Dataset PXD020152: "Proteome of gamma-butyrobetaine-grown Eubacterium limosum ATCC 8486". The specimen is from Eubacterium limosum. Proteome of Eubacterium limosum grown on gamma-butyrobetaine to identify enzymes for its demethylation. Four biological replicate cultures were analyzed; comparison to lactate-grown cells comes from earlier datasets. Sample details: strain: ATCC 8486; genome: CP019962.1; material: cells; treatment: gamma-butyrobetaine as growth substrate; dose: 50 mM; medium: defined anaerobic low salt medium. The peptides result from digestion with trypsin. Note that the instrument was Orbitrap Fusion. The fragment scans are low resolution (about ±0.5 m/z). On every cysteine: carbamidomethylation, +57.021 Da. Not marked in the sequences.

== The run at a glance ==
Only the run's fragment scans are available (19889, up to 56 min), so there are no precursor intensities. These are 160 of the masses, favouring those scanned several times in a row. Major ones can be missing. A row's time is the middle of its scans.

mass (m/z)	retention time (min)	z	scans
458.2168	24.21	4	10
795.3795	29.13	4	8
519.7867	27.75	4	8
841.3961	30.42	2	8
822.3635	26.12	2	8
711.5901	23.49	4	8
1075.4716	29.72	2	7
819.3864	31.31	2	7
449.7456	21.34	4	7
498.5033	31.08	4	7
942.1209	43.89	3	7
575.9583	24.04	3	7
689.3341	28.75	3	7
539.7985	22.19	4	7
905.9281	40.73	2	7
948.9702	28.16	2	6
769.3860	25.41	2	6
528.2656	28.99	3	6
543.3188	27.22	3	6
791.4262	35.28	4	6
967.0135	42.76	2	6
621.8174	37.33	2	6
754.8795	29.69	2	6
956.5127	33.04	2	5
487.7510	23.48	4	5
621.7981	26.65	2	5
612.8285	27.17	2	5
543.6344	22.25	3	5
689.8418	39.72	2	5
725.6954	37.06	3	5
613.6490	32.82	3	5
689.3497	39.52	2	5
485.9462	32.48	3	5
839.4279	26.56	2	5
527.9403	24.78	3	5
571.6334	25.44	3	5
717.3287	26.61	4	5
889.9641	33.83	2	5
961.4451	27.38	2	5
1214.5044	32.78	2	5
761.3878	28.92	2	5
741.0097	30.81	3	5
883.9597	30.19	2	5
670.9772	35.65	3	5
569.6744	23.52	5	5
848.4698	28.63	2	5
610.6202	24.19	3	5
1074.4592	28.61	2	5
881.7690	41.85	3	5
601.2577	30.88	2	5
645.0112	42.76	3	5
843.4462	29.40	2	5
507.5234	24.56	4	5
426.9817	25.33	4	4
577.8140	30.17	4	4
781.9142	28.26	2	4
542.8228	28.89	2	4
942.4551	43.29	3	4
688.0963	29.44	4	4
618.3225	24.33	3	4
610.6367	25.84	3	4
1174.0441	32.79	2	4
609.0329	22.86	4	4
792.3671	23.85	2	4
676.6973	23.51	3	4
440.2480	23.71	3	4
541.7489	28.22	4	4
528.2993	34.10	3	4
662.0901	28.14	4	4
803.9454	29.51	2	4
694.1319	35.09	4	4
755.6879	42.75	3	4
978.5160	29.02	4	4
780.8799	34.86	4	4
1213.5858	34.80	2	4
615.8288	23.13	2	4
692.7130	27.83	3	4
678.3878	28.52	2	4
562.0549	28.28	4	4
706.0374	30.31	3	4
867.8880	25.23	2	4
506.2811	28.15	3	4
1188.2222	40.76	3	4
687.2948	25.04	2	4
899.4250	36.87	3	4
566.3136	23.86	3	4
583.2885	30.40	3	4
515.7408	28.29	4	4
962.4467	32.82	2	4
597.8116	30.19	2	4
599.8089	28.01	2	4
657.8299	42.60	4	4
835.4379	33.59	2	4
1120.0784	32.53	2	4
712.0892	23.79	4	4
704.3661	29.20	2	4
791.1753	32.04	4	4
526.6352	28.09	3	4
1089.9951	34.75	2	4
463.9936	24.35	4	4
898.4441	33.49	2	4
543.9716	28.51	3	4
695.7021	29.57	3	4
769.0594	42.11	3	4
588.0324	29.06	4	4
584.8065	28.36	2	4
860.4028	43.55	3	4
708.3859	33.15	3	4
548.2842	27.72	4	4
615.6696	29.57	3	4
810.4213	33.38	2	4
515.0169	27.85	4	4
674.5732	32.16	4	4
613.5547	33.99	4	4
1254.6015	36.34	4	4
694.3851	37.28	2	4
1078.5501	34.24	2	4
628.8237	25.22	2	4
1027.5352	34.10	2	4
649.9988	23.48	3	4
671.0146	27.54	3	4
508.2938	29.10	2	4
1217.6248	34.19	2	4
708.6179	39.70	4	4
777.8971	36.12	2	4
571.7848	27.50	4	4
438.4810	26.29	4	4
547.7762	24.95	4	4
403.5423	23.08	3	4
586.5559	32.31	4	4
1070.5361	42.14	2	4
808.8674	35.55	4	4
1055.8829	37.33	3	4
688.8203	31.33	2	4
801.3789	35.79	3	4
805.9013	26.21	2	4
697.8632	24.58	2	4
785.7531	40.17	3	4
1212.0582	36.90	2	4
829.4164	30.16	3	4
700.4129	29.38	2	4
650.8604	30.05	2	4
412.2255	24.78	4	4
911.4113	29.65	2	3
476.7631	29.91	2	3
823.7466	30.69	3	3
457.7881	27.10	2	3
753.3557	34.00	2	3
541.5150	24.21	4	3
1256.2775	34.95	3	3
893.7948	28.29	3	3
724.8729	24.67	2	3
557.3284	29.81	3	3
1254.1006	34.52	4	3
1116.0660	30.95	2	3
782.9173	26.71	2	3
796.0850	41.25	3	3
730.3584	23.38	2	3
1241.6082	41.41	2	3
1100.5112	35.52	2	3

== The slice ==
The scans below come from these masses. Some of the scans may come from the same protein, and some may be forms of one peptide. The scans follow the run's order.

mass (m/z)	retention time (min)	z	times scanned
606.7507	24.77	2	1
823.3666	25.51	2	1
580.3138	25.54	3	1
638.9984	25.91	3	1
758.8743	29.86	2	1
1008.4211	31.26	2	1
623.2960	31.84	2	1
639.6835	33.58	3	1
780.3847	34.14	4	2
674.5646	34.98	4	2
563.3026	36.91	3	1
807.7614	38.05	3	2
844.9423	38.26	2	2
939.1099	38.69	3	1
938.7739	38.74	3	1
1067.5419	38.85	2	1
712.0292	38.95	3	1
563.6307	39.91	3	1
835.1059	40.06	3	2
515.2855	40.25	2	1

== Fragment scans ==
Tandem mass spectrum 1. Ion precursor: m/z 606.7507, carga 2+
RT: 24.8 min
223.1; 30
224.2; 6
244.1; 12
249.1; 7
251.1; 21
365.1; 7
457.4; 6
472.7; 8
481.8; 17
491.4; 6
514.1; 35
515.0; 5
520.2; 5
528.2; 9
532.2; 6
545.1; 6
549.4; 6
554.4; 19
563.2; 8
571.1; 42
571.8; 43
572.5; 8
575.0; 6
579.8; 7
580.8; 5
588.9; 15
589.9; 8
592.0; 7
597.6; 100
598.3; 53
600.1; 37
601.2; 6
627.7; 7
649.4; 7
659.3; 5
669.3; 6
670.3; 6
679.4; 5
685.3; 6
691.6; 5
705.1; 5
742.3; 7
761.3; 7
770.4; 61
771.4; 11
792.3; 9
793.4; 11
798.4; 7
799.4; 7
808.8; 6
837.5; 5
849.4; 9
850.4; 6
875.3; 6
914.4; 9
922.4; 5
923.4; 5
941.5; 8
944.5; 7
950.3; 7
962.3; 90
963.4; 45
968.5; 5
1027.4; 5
Sequence: SYSDTMYMSK (99%)
Protein: Putative host cell surface-exposed lipoprotein Ltp-like HTH region domain-containing protein (B2M23_00190, A0AAC9W1L5)
Peak assignments: 223.1 a2; 251.1 b2; 365.1 y3; 481.8 y8^2; 528.2 y4; 554.4 y9-H2O^2 or b5; 563.2 y9^2; 597.6 precursor-H2O^2; 659.3 y5; 685.3 b6; 742.3 y6-H2O; 875.3 y7; 944.5 y8-H2O; 962.3 y8; 963.4 y8 M+1

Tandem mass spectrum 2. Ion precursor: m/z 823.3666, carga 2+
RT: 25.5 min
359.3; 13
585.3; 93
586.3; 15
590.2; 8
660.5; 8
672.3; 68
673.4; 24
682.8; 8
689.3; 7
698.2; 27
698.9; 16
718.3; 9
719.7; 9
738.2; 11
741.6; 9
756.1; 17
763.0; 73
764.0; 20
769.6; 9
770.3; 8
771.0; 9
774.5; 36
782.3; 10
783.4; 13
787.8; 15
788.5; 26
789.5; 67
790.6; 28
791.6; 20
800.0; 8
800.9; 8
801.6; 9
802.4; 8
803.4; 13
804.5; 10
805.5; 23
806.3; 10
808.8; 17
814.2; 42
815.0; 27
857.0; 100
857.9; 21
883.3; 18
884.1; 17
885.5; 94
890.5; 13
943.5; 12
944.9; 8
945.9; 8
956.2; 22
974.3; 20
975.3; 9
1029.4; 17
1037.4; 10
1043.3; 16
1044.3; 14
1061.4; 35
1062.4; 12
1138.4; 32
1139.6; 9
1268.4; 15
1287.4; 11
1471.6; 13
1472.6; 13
Sequence: SYQETM(ox)SMSPEAIR (99%)
Protein: Putative host cell surface-exposed lipoprotein Ltp-like HTH region domain-containing protein (B2M23_00190, A0AAC9W1L5)
Peak assignments: 359.3 y3; 585.3 y5; 586.3 y5 M+1; 672.3 y6; 673.4 y6 M+1; 689.3 y12-H2O^2; 698.2 y12^2; 738.2 b6-H2O; 803.4 y7; 814.2 precursor-H2O^2; 890.5 y8; 956.2 b8-H2O; 974.3 b8; 975.3 b8 M+1; 1037.4 y9; 1043.3 b9-H2O; 1061.4 b9; 1062.4 b9 M+1; 1138.4 y10; 1139.6 y10 M+1; 1287.4 b11; 1471.6 b13; 1472.6 b13 M+1

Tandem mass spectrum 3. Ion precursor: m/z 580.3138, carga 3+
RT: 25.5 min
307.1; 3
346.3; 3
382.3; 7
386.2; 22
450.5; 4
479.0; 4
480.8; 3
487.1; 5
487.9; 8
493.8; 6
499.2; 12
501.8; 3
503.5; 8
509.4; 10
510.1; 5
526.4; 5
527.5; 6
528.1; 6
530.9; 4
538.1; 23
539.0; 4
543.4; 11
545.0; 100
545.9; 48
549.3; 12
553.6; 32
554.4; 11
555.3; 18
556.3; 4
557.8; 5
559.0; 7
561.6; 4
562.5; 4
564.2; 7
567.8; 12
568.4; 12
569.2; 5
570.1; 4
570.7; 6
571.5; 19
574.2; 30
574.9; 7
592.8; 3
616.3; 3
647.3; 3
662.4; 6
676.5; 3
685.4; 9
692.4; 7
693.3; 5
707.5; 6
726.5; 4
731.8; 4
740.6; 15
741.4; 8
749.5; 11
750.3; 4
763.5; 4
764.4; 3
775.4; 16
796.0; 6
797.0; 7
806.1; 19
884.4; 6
Sequence: KIQSEFNEAHGIIPR (99%)
Protein: UvrABC system protein B (uvrB, A0AAC9W3F0)
Peak assignments: 555.3 y5; 556.3 y5 M+1; 568.4 y10-H2O^2 or b5-H2O; 574.2 precursor-H2O^3; 685.4 y12^2; 692.4 y6; 740.6 y13-H2O^2; 749.5 y13^2; 763.5 y7; 806.1 y14^2

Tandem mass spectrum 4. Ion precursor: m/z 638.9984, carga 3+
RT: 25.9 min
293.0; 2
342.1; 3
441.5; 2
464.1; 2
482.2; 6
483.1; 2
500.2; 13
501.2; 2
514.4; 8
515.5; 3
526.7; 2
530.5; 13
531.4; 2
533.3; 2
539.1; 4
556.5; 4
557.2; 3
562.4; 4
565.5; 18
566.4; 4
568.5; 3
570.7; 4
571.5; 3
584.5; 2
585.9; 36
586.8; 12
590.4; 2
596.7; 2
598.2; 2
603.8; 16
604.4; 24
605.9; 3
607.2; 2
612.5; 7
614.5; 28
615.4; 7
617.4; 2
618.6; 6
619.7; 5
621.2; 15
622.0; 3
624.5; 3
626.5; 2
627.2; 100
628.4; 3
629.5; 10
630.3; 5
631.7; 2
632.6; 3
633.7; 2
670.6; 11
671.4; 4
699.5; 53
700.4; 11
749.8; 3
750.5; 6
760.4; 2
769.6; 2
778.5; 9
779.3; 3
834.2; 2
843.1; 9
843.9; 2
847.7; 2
Sequence: ETEGTGLSISEAGVPKPSR (99%)
Protein: Uncharacterized protein (B2M23_08510, A0AAC9W322)
Peak assignments: 500.2 b5-H2O; 501.2 b5-H2O M+1; 514.4 y10^2; 614.5 y12^2; 699.5 y14^2; 778.5 y16^2; 843.1 y17^2

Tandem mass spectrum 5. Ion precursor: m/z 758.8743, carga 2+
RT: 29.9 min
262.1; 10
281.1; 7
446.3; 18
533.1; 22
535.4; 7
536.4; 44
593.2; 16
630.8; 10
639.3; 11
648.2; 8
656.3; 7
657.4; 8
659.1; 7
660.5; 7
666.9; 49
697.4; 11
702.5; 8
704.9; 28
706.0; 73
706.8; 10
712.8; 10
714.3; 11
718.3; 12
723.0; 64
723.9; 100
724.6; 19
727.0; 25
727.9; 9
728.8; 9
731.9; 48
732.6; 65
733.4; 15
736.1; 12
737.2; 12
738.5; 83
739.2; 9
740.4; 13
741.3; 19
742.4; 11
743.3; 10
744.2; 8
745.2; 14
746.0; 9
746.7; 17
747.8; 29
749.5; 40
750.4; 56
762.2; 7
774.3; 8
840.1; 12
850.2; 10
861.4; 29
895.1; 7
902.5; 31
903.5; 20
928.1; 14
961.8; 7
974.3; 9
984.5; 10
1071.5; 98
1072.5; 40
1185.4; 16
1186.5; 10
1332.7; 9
Sequence: IAFNPLVNDNEDR (99%)
Protein: GmrSD restriction endonucleases N-terminal domain-containing protein (B2M23_04415, A0AAC9W2A2)
Peak assignments: 446.3 b4; 533.1 y4; 536.4 y9^2; 593.2 y10^2; 639.3 b6-NH3; 648.2 y5; 656.3 b6; 666.9 y11^2; 702.5 y12^2; 749.5 precursor-H2O^2; 762.2 y6; 861.4 y7; 974.3 y8; 984.5 b9; 1071.5 y9; 1072.5 y9 M+1; 1185.4 y10; 1186.5 y10 M+1; 1332.7 y11

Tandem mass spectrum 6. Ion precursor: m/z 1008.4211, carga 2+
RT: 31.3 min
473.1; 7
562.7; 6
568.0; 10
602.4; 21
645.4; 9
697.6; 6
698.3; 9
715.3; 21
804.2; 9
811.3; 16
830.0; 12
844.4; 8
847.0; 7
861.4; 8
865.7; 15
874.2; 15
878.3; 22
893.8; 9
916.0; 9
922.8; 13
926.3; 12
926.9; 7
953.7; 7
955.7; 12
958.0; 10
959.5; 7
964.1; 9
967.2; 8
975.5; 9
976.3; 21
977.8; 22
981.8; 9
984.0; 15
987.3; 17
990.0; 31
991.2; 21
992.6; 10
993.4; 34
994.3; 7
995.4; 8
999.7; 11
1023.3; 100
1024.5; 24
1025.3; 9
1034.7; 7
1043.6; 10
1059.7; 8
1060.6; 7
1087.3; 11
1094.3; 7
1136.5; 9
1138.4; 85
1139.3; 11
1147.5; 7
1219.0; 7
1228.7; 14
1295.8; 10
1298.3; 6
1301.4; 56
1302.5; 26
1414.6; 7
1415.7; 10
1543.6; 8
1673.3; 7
Sequence: NDNEEIYDPDYNDMLR (99%)
Protein: GmrSD restriction endonucleases N-terminal domain-containing protein (B2M23_04415, A0AAC9W2A2)
Peak assignments: 473.1 b4; 698.3 b6-NH3; 715.3 b6; 811.3 y6; 861.4 b7-NH3; 878.3 b7; 893.8 y14^2; 926.3 y7; 976.3 b8-NH3; 993.4 b8; 994.3 b8 M+1; 999.7 precursor-H2O^2; 1023.3 y8; 1024.5 y8 M+1; 1138.4 y9; 1139.3 y9 M+1; 1301.4 y10; 1302.5 y10 M+1; 1414.6 y11; 1543.6 y12

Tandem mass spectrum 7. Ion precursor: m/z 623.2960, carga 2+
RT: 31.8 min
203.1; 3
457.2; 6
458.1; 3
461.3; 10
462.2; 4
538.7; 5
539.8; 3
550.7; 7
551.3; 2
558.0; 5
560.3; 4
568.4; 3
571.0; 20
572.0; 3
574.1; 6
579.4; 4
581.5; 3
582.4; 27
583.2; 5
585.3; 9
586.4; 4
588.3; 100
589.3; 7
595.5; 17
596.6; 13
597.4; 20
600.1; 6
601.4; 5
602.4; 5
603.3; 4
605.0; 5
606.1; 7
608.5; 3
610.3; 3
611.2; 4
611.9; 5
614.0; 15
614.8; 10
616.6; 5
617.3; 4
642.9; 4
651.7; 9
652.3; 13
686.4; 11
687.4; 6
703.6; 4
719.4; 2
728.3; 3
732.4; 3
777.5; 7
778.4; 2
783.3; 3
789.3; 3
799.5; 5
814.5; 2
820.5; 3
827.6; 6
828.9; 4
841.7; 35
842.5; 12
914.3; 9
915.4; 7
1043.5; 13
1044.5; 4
Sequence: MAEDLTQYFK (90%)
Protein: UvrABC system protein B (uvrB, A0AAC9W3F0)
Peak assignments: 203.1 b2; 457.2 y3; 560.3 b5; 585.3 y4; 586.4 y4 M+1; 686.4 y5; 687.4 y5 M+1; 789.3 b7; 799.5 y6; 914.3 y7; 915.4 y7 M+1; 1043.5 y8; 1044.5 y8 M+1

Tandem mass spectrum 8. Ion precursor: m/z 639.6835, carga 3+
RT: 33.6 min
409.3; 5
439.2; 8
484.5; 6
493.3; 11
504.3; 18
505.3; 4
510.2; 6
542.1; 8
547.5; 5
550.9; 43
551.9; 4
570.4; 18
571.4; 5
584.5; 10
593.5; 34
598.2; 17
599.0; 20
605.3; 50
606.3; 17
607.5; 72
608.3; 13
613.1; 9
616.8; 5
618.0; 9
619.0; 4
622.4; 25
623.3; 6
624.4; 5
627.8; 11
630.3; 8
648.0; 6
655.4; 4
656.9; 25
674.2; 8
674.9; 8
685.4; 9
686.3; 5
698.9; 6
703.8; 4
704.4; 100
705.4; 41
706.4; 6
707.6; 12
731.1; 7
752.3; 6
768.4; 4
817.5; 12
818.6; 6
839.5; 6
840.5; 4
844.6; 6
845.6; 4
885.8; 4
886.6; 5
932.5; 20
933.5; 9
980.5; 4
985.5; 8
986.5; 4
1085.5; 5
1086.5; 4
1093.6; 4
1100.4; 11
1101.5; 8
Sequence: TKNLLDDGQDIVTPLFK (99%)
Protein: DUF7973 domain-containing protein (PTZ04_17030, A0ABT5USN8)
Peak assignments: 439.2 b4-H2O; 493.3 b9^2; 504.3 y4; 505.3 y4 M+1; 550.9 b10^2; 570.4 b5; 571.4 b5 M+1; 605.3 y5; 606.3 y5 M+1; 607.5 b11^2; 616.8 y11^2; 656.9 b12^2; 674.2 y12^2; 685.4 b6; 704.4 y6; 705.4 y6 M+1; 707.6 b13^2; 731.1 y13^2; 817.5 y7; 818.6 y7 M+1; 839.5 b8-H2O; 840.5 b8-H2O M+1; 844.6 y15^2; 932.5 y8; 933.5 y8 M+1; 985.5 b9; 986.5 b9 M+1; 1100.4 b10; 1101.5 b10 M+1

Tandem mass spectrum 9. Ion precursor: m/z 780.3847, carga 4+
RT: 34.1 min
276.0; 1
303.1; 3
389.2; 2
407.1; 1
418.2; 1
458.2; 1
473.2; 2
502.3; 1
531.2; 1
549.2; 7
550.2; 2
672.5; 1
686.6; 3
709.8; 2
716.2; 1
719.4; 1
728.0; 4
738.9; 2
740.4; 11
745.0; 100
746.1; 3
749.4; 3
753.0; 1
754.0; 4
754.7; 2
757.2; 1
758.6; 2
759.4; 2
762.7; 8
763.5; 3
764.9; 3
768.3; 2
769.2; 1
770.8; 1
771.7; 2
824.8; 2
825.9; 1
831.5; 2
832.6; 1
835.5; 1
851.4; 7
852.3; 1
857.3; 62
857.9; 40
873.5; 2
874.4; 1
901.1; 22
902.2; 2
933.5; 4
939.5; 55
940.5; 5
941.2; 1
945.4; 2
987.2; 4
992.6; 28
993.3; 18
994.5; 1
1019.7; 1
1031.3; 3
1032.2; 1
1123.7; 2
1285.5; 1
Sequence: no reliable match

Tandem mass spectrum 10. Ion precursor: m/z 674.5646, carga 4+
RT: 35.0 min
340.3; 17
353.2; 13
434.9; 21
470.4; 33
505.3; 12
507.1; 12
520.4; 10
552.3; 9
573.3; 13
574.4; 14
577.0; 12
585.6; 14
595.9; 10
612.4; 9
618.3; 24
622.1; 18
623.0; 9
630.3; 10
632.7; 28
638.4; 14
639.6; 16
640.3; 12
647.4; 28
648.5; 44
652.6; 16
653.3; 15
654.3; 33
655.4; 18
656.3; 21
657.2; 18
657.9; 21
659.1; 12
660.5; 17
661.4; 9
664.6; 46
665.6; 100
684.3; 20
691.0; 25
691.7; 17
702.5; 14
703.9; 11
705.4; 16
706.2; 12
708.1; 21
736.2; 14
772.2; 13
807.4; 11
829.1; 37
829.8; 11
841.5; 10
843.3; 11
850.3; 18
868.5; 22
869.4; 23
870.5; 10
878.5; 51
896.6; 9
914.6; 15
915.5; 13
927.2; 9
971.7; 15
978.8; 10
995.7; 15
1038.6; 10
Sequence: FSAEAAQYAVDNLDADYNYNALQK as its M+1 isotope (90%)
Protein: Putative host cell surface-exposed lipoprotein Ltp-like HTH region domain-containing protein (B2M23_00190, A0AAC9W1L5)
Peak assignments: 470.4 b9^2; 573.3 y5; 691.0 b13^2; 705.4 b7 or y12-H2O^2; 736.2 y6; 829.1 y14^2; 841.5 b16^2; 850.3 y7; 878.5 y15^2; 995.7 y17^2

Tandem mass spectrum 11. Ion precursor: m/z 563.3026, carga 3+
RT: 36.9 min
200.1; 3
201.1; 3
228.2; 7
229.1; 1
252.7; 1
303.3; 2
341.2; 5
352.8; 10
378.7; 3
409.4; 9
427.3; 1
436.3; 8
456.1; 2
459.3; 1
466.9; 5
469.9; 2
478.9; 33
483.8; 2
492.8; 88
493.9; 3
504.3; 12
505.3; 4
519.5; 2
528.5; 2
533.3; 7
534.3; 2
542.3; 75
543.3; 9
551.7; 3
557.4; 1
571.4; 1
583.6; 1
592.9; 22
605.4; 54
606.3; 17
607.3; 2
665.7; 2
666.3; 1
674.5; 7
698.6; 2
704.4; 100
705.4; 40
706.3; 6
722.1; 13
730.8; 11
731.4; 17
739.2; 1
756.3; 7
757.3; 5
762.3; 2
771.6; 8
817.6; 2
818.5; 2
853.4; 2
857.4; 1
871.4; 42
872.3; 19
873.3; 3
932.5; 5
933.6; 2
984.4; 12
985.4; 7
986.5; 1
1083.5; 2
Relative to scan 8, the neutral mass is about 229.14 Da lighter. Recurring here: scan 8's y4, y5, y6, y7, y8, y12^2 and y13^2. Moved by the same mass, divided by the ion's charge: that scan's b5 to 341.2 (b3 here), b9 to 756.3 (b7 here), b9^2 to 378.7 (b7^2 here), b10 to 871.4 (b8 here), b10^2 to 436.3 (b8^2 here).
Sequence: NLLDDGQDIVTPLFK (99%)
Protein: DUF7973 domain-containing protein (PTZ04_17030, A0ABT5USN8)
Peak assignments: 200.1 a2; 228.2 b2; 303.3 y5^2; 341.2 b3; 352.8 y6^2; 378.7 b7^2; 409.4 y7^2; 436.3 b8^2; 466.9 y8^2; 492.8 b9^2; 504.3 y4; 505.3 y4 M+1; 533.3 b10-H2O^2; 542.3 b10^2; 592.9 b11^2; 605.4 y5; 606.3 y5 M+1; 674.5 y12^2; 704.4 y6; 705.4 y6 M+1; 722.1 y13-H2O^2; 730.8 y13^2; 756.3 b7; 771.6 b14^2; 817.6 y7; 871.4 b8; 872.3 b8 M+1; 932.5 y8; 933.6 y8 M+1; 984.4 b9; 985.4 b9 M+1; 1083.5 b10

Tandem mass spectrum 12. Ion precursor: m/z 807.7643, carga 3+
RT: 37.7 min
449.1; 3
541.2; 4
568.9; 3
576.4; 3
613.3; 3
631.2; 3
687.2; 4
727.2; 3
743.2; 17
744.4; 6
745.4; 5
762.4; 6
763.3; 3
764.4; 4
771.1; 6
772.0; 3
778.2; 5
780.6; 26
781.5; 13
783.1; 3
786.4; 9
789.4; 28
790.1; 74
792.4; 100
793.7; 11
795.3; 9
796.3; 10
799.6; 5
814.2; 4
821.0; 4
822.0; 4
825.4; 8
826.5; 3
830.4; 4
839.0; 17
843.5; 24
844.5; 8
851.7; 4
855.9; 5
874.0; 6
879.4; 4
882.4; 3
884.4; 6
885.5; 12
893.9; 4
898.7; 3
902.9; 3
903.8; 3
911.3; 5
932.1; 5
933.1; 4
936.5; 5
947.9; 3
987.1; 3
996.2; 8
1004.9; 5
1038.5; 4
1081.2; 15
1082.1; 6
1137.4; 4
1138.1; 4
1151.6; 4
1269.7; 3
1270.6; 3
Sequence: not identified

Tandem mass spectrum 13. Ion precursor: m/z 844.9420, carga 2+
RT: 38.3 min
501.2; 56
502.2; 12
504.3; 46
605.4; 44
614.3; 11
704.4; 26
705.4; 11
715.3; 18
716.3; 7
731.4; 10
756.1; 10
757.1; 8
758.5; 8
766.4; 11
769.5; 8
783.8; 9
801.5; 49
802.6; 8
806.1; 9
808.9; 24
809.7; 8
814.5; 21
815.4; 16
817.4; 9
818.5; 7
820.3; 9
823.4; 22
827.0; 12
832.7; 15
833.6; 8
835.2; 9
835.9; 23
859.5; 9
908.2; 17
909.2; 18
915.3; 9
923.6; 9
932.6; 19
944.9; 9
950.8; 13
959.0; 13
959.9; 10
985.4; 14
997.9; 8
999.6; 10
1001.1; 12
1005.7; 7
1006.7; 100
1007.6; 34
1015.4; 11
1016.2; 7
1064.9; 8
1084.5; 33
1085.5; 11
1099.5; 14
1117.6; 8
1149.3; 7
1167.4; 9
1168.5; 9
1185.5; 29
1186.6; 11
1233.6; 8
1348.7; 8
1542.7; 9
Against scan 11, the neutral mass is about 0.98 Da heavier. Recurring here: that scan's y4, y5, y6, y7 and y8.
Sequence: NLLDDGQ(deam)DIVTPLFK (55%); alternatively N(deam)LLDDGQDIVTPLFK (25%)
Localization is not certain.
Protein: DUF7973 domain-containing protein (PTZ04_17030, A0ABT5USN8), if the peptide is right
Peak assignments under the best match: 504.3 y4; 605.4 y5; 704.4 y6; 705.4 y6 M+1; 731.4 y13^2; 817.4 y7; 835.9 precursor-H2O^2; 932.6 y8; 985.4 b9; 1084.5 b10; 1085.5 b10 M+1; 1167.4 b11-H2O; 1185.5 b11; 1186.6 b11 M+1; 1233.6 y11; 1348.7 y12; 1542.7 b14

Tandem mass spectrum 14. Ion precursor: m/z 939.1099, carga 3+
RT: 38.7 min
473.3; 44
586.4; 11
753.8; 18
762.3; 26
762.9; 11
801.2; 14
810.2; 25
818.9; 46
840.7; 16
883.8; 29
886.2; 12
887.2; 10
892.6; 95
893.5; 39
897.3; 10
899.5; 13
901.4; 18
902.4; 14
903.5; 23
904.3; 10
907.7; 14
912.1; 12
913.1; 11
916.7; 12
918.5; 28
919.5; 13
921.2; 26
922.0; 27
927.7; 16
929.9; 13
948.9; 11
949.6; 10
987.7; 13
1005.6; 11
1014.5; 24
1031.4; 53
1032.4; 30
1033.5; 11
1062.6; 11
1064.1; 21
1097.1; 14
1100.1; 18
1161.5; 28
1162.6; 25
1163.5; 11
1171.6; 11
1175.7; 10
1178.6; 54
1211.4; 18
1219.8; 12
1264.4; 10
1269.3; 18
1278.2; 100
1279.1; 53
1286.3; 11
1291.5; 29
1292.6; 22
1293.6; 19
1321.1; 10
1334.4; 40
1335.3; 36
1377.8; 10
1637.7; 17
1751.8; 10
Sequence: NNFNEADILFINDCSMDNTLNVIK as its M+1 isotope (99%)
Protein: Glycosyltransferase 2-like domain-containing protein (B2M23_07295, A0AAC9QTI8)
Peak assignments: 473.3 y4; 586.4 y5; 762.3 y13^2; 818.9 y14^2; 892.6 y15^2; 899.5 y8-NH3; 901.4 b8-NH3; 916.7 y8; 918.5 b8; 919.5 b8 M+1; 948.9 y16^2; 1005.6 y17^2; 1014.5 b9-NH3; 1031.4 b9; 1032.4 b9 M+1; 1161.5 b10-NH3; 1162.6 b10-NH3 M+1; 1171.6 b20^2; 1178.6 b10; 1269.3 b22-H2O^2; 1278.2 b22^2; 1291.5 b11; 1292.6 b11 M+1; 1334.4 b23^2

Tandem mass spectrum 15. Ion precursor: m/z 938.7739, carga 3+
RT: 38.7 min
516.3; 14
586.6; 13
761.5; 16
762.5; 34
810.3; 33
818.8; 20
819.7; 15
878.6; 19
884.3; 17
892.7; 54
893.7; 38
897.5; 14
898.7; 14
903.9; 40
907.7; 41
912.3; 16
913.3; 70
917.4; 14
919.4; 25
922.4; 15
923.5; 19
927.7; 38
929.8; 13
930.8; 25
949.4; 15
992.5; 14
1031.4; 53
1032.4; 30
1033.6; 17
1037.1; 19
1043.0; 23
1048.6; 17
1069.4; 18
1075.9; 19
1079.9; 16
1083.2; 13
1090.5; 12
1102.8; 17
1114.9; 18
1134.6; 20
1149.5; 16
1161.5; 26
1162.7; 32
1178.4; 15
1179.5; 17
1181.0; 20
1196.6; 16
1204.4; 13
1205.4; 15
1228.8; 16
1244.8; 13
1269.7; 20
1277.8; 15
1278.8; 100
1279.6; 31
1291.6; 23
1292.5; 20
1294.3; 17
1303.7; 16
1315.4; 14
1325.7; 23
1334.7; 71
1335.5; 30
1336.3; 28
Sequence: NNFNEADILFINDCSMDNTLNVIK (90%)
Protein: Glycosyltransferase 2-like domain-containing protein (B2M23_07295, A0AAC9QTI8)
Peak assignments: 586.6 y5; 762.5 y13^2; 818.8 y14^2; 892.7 y15^2; 1031.4 b9; 1032.4 b9 M+1; 1114.9 b19^2; 1134.6 y10; 1161.5 b10-NH3; 1162.7 b20-H2O^2 or y20^2; 1178.4 b10; 1228.8 b21^2; 1291.6 b11; 1292.5 b11 M+1; 1325.7 b23-H2O^2; 1334.7 b23^2

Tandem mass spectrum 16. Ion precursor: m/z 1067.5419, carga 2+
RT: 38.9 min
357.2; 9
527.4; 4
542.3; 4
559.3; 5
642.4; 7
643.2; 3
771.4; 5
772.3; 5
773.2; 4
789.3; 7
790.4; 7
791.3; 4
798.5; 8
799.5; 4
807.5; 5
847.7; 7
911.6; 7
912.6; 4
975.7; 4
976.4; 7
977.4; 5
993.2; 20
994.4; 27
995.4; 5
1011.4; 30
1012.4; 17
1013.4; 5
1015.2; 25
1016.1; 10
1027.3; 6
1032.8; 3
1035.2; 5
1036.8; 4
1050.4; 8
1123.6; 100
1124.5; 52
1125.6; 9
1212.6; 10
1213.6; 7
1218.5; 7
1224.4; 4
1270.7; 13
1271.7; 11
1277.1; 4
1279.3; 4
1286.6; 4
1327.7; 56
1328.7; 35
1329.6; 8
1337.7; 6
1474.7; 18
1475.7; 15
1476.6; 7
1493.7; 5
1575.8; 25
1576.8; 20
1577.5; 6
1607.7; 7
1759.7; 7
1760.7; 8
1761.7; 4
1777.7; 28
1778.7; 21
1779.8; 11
Sequence: SEDNITFGFPDLGVDGIPIK (99%)
Protein: HicB-like antitoxin of toxin-antitoxin system domain-containing protein (B2M23_12690, A0AAC9QVF1)
Peak assignments: 357.2 y3; 527.4 y5; 542.3 b5-NH3; 559.3 b5; 642.4 y6; 789.3 b7-H2O; 790.4 b7-NH3; 791.3 b7-NH3 M+1; 798.5 y8; 799.5 y8 M+1; 911.6 y9; 912.6 y9 M+1; 993.2 b9-H2O; 994.4 b9-NH3; 995.4 b9-NH3 M+1; 1011.4 b9; 1012.4 b9 M+1; 1015.2 y19-H2O^2; 1123.6 y11; 1124.5 y11 M+1; 1270.7 y12; 1271.7 y12 M+1; 1327.7 y13; 1328.7 y13 M+1; 1474.7 y14; 1475.7 y14 M+1; 1575.8 y15; 1576.8 y15 M+1; 1607.7 b15; 1759.7 b17-H2O; 1777.7 b17; 1778.7 b17 M+1

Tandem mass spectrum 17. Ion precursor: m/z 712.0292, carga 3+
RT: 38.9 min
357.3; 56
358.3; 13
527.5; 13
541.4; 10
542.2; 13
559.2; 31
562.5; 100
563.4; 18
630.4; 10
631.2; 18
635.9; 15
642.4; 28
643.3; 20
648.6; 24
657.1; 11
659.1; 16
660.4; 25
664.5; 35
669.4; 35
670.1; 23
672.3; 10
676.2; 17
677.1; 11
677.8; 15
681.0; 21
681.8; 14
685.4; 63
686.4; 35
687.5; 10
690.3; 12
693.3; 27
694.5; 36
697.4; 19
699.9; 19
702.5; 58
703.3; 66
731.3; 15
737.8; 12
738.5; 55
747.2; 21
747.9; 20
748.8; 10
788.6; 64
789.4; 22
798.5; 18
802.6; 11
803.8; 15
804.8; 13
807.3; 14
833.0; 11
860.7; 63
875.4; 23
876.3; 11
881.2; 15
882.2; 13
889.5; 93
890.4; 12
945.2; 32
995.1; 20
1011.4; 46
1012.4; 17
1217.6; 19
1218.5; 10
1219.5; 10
Same neutral mass as scan 16, in a different charge state and at about the same time. Recurring here: that scan's b5, b9, y3, y6 and y8.
Sequence: SEDNITFGFPDLGVDGIPIK (90%)
Protein: HicB-like antitoxin of toxin-antitoxin system domain-containing protein (B2M23_12690, A0AAC9QVF1)
Peak assignments: 357.3 y3; 358.3 y3 M+1; 542.2 b5-NH3; 559.2 b5; 562.5 y11^2; 635.9 y12^2; 642.4 y6; 664.5 y13^2; 697.4 b13^2; 737.8 y14^2 or b14-H2O^2; 747.2 b14^2; 788.6 y15^2; 798.5 y8; 807.3 b7; 833.0 b16^2; 889.5 b17^2; 1011.4 b9; 1012.4 b9 M+1

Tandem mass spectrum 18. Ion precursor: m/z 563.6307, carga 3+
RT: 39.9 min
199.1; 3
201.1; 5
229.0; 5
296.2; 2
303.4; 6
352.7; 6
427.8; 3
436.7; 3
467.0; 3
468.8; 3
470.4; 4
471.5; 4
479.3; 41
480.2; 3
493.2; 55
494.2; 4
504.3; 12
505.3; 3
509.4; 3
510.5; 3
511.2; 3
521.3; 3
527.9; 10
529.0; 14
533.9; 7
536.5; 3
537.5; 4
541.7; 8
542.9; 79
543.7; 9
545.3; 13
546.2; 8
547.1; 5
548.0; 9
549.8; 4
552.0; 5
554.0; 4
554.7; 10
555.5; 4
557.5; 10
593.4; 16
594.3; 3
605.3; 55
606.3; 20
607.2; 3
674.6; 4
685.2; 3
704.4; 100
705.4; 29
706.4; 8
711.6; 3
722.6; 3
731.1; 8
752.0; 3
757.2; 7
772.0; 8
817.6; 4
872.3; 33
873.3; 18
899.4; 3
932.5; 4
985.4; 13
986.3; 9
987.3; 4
Against scan 11, the neutral mass is about 0.98 Da heavier. Recurring here: scan 11's b8^2, b9^2, y4, y5, y6, y6^2, y7 and y8.
Sequence: N(deam)LLDDGQDIVTPLFK (95%)
Protein: DUF7973 domain-containing protein (PTZ04_17030, A0ABT5USN8)
Peak assignments: 201.1 a2; 229.0 b2; 352.7 y6^2; 436.7 b8^2; 493.2 b9^2; 504.3 y4; 505.3 y4 M+1; 542.9 b10^2; 593.4 b11^2; 605.3 y5; 606.3 y5 M+1; 704.4 y6; 705.4 y6 M+1; 817.6 y7; 872.3 b8; 873.3 b8 M+1; 932.5 y8; 985.4 b9; 986.3 b9 M+1

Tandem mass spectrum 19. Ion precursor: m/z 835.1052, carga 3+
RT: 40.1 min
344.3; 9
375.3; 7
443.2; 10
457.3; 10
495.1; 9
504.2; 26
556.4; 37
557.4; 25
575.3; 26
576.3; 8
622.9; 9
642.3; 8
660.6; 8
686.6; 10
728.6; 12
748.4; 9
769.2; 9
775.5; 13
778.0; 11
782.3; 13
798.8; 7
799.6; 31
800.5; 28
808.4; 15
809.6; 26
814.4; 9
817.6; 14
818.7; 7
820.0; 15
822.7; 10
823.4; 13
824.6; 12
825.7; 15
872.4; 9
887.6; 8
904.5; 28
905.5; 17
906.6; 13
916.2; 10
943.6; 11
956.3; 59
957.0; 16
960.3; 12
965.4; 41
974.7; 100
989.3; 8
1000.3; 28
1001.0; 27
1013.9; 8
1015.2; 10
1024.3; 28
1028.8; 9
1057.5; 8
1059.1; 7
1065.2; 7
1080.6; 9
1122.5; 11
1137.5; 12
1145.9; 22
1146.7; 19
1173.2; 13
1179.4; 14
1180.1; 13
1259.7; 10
Sequence: VLMIVPAYNEELNLETVAEDIK (99%)
Protein: Glycosyltransferase 2-like domain-containing protein (B2M23_07295, A0AAC9QTI8)
Peak assignments: 344.3 b3; 375.3 y3; 457.3 b4; 504.2 y4; 556.4 b5; 575.3 y5; 576.3 y5 M+1; 622.9 y11^2; 775.5 y7; 887.6 b8; 904.5 y8; 905.5 y8 M+1; 956.3 b17-H2O^2; 965.4 b17^2; 974.7 y17^2; 1001.0 b18^2; 1024.3 y18^2; 1065.2 b19^2; 1080.6 y19^2; 1122.5 b20^2; 1179.4 b21^2; 1259.7 b11

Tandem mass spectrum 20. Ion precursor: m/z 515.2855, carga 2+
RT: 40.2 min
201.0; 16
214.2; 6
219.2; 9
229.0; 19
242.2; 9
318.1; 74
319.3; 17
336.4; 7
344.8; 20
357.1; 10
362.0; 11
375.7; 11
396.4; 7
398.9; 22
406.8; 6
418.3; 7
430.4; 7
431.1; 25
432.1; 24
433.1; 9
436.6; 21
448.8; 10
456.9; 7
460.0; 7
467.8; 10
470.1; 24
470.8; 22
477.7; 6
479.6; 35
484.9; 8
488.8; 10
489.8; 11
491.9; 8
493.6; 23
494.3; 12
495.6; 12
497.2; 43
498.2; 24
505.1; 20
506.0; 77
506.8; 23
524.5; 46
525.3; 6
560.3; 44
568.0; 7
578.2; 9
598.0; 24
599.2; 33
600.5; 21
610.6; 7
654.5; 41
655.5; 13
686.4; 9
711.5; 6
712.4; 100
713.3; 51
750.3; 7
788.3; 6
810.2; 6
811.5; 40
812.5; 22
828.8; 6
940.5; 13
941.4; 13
Sequence: GLWIEIVEA (99%)
Protein: HicB-like antitoxin of toxin-antitoxin system domain-containing protein (B2M23_12690, A0AAC9QVF1)
Peak assignments: 201.0 y2-H2O; 219.2 y2; 318.1 y3; 357.1 b3; 431.1 y4; 470.1 b4; 506.0 precursor-H2O^2; 560.3 y5; 599.2 b5; 712.4 b6; 713.3 b6 M+1; 811.5 b7; 812.5 b7 M+1; 940.5 b8

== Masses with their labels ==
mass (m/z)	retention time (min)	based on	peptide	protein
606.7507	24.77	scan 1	SYSDTMYMSK	Putative host cell surface-exposed lipoprotein Ltp-like HTH region domain-containing protein (A0AAC9W1L5)
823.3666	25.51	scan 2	SYQETM(ox)SMSPEAIR	Putative host cell surface-exposed lipoprotein Ltp-like HTH region domain-containing protein (A0AAC9W1L5)
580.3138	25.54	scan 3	KIQSEFNEAHGIIPR	uvrB
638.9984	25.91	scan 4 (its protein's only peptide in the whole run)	ETEGTGLSISEAGVPKPSR	Uncharacterized protein (A0AAC9W322) (rests on one peptide)
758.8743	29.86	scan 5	IAFNPLVNDNEDR	GmrSD restriction endonucleases N-terminal domain-containing protein (A0AAC9W2A2)
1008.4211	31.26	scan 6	NDNEEIYDPDYNDMLR	GmrSD restriction endonucleases N-terminal domain-containing protein (A0AAC9W2A2)
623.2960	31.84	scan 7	MAEDLTQYFK	uvrB
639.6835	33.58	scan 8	TKNLLDDGQDIVTPLFK	DUF7973 domain-containing protein (A0ABT5USN8)
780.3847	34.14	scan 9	unknown	-
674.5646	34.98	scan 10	FSAEAAQYAVDNLDADYNYNALQK as its M+1 isotope	Putative host cell surface-exposed lipoprotein Ltp-like HTH region domain-containing protein (A0AAC9W1L5)
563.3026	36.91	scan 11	NLLDDGQDIVTPLFK	DUF7973 domain-containing protein (A0ABT5USN8)
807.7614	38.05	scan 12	unknown	-
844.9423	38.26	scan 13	NLLDDGQ(deam)DIVTPLFK (uncertain)	DUF7973 domain-containing protein (A0ABT5USN8), if the peptide is right
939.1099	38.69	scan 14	NNFNEADILFINDCSMDNTLNVIK as its M+1 isotope	Glycosyltransferase 2-like domain-containing protein (A0AAC9QTI8)
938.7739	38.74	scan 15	NNFNEADILFINDCSMDNTLNVIK	Glycosyltransferase 2-like domain-containing protein (A0AAC9QTI8)
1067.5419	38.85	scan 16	SEDNITFGFPDLGVDGIPIK	HicB-like antitoxin of toxin-antitoxin system domain-containing protein (A0AAC9QVF1)
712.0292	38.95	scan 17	SEDNITFGFPDLGVDGIPIK	HicB-like antitoxin of toxin-antitoxin system domain-containing protein (A0AAC9QVF1)
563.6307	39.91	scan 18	N(deam)LLDDGQDIVTPLFK	DUF7973 domain-containing protein (A0ABT5USN8)
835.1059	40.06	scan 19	VLMIVPAYNEELNLETVAEDIK	Glycosyltransferase 2-like domain-containing protein (A0AAC9QTI8)
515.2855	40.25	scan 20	GLWIEIVEA	HicB-like antitoxin of toxin-antitoxin system domain-containing protein (A0AAC9QVF1)

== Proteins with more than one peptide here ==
- Scans 1, 2 and 10: 3 peptides of Putative host cell surface-exposed lipoprotein Ltp-like HTH region domain-containing protein (B2M23_00190, A0AAC9W1L5). These scans cover residues 119-128, 143-166 and 169-182 of its 207 residues.
- Scans 3 and 7: 2 peptides of UvrABC system protein B (uvrB, A0AAC9W3F0). These scans cover residues 456-465 and 571-585 of its 653 residues.
- Scans 5 and 6: 2 peptides of GmrSD restriction endonucleases N-terminal domain-containing protein (B2M23_04415, A0AAC9W2A2). These scans cover residues 112-124 and 276-291 of its 605 residues.
- Scans 8, 11 and 18: 2 peptides of DUF7973 domain-containing protein (PTZ04_17030, A0ABT5USN8). These scans cover residues 73-89 of its 313 residues. Scan 13 may belong here too.
- Scans 14, 15 and 19: 2 peptides of Glycosyltransferase 2-like domain-containing protein (B2M23_07295, A0AAC9QTI8). These scans cover residues 4-49 of its 242 residues.
- Scans 16, 17 and 20: 2 peptides of HicB-like antitoxin of toxin-antitoxin system domain-containing protein (B2M23_12690, A0AAC9QVF1). These scans cover residues 19-38 and 84-92 of its 92 residues.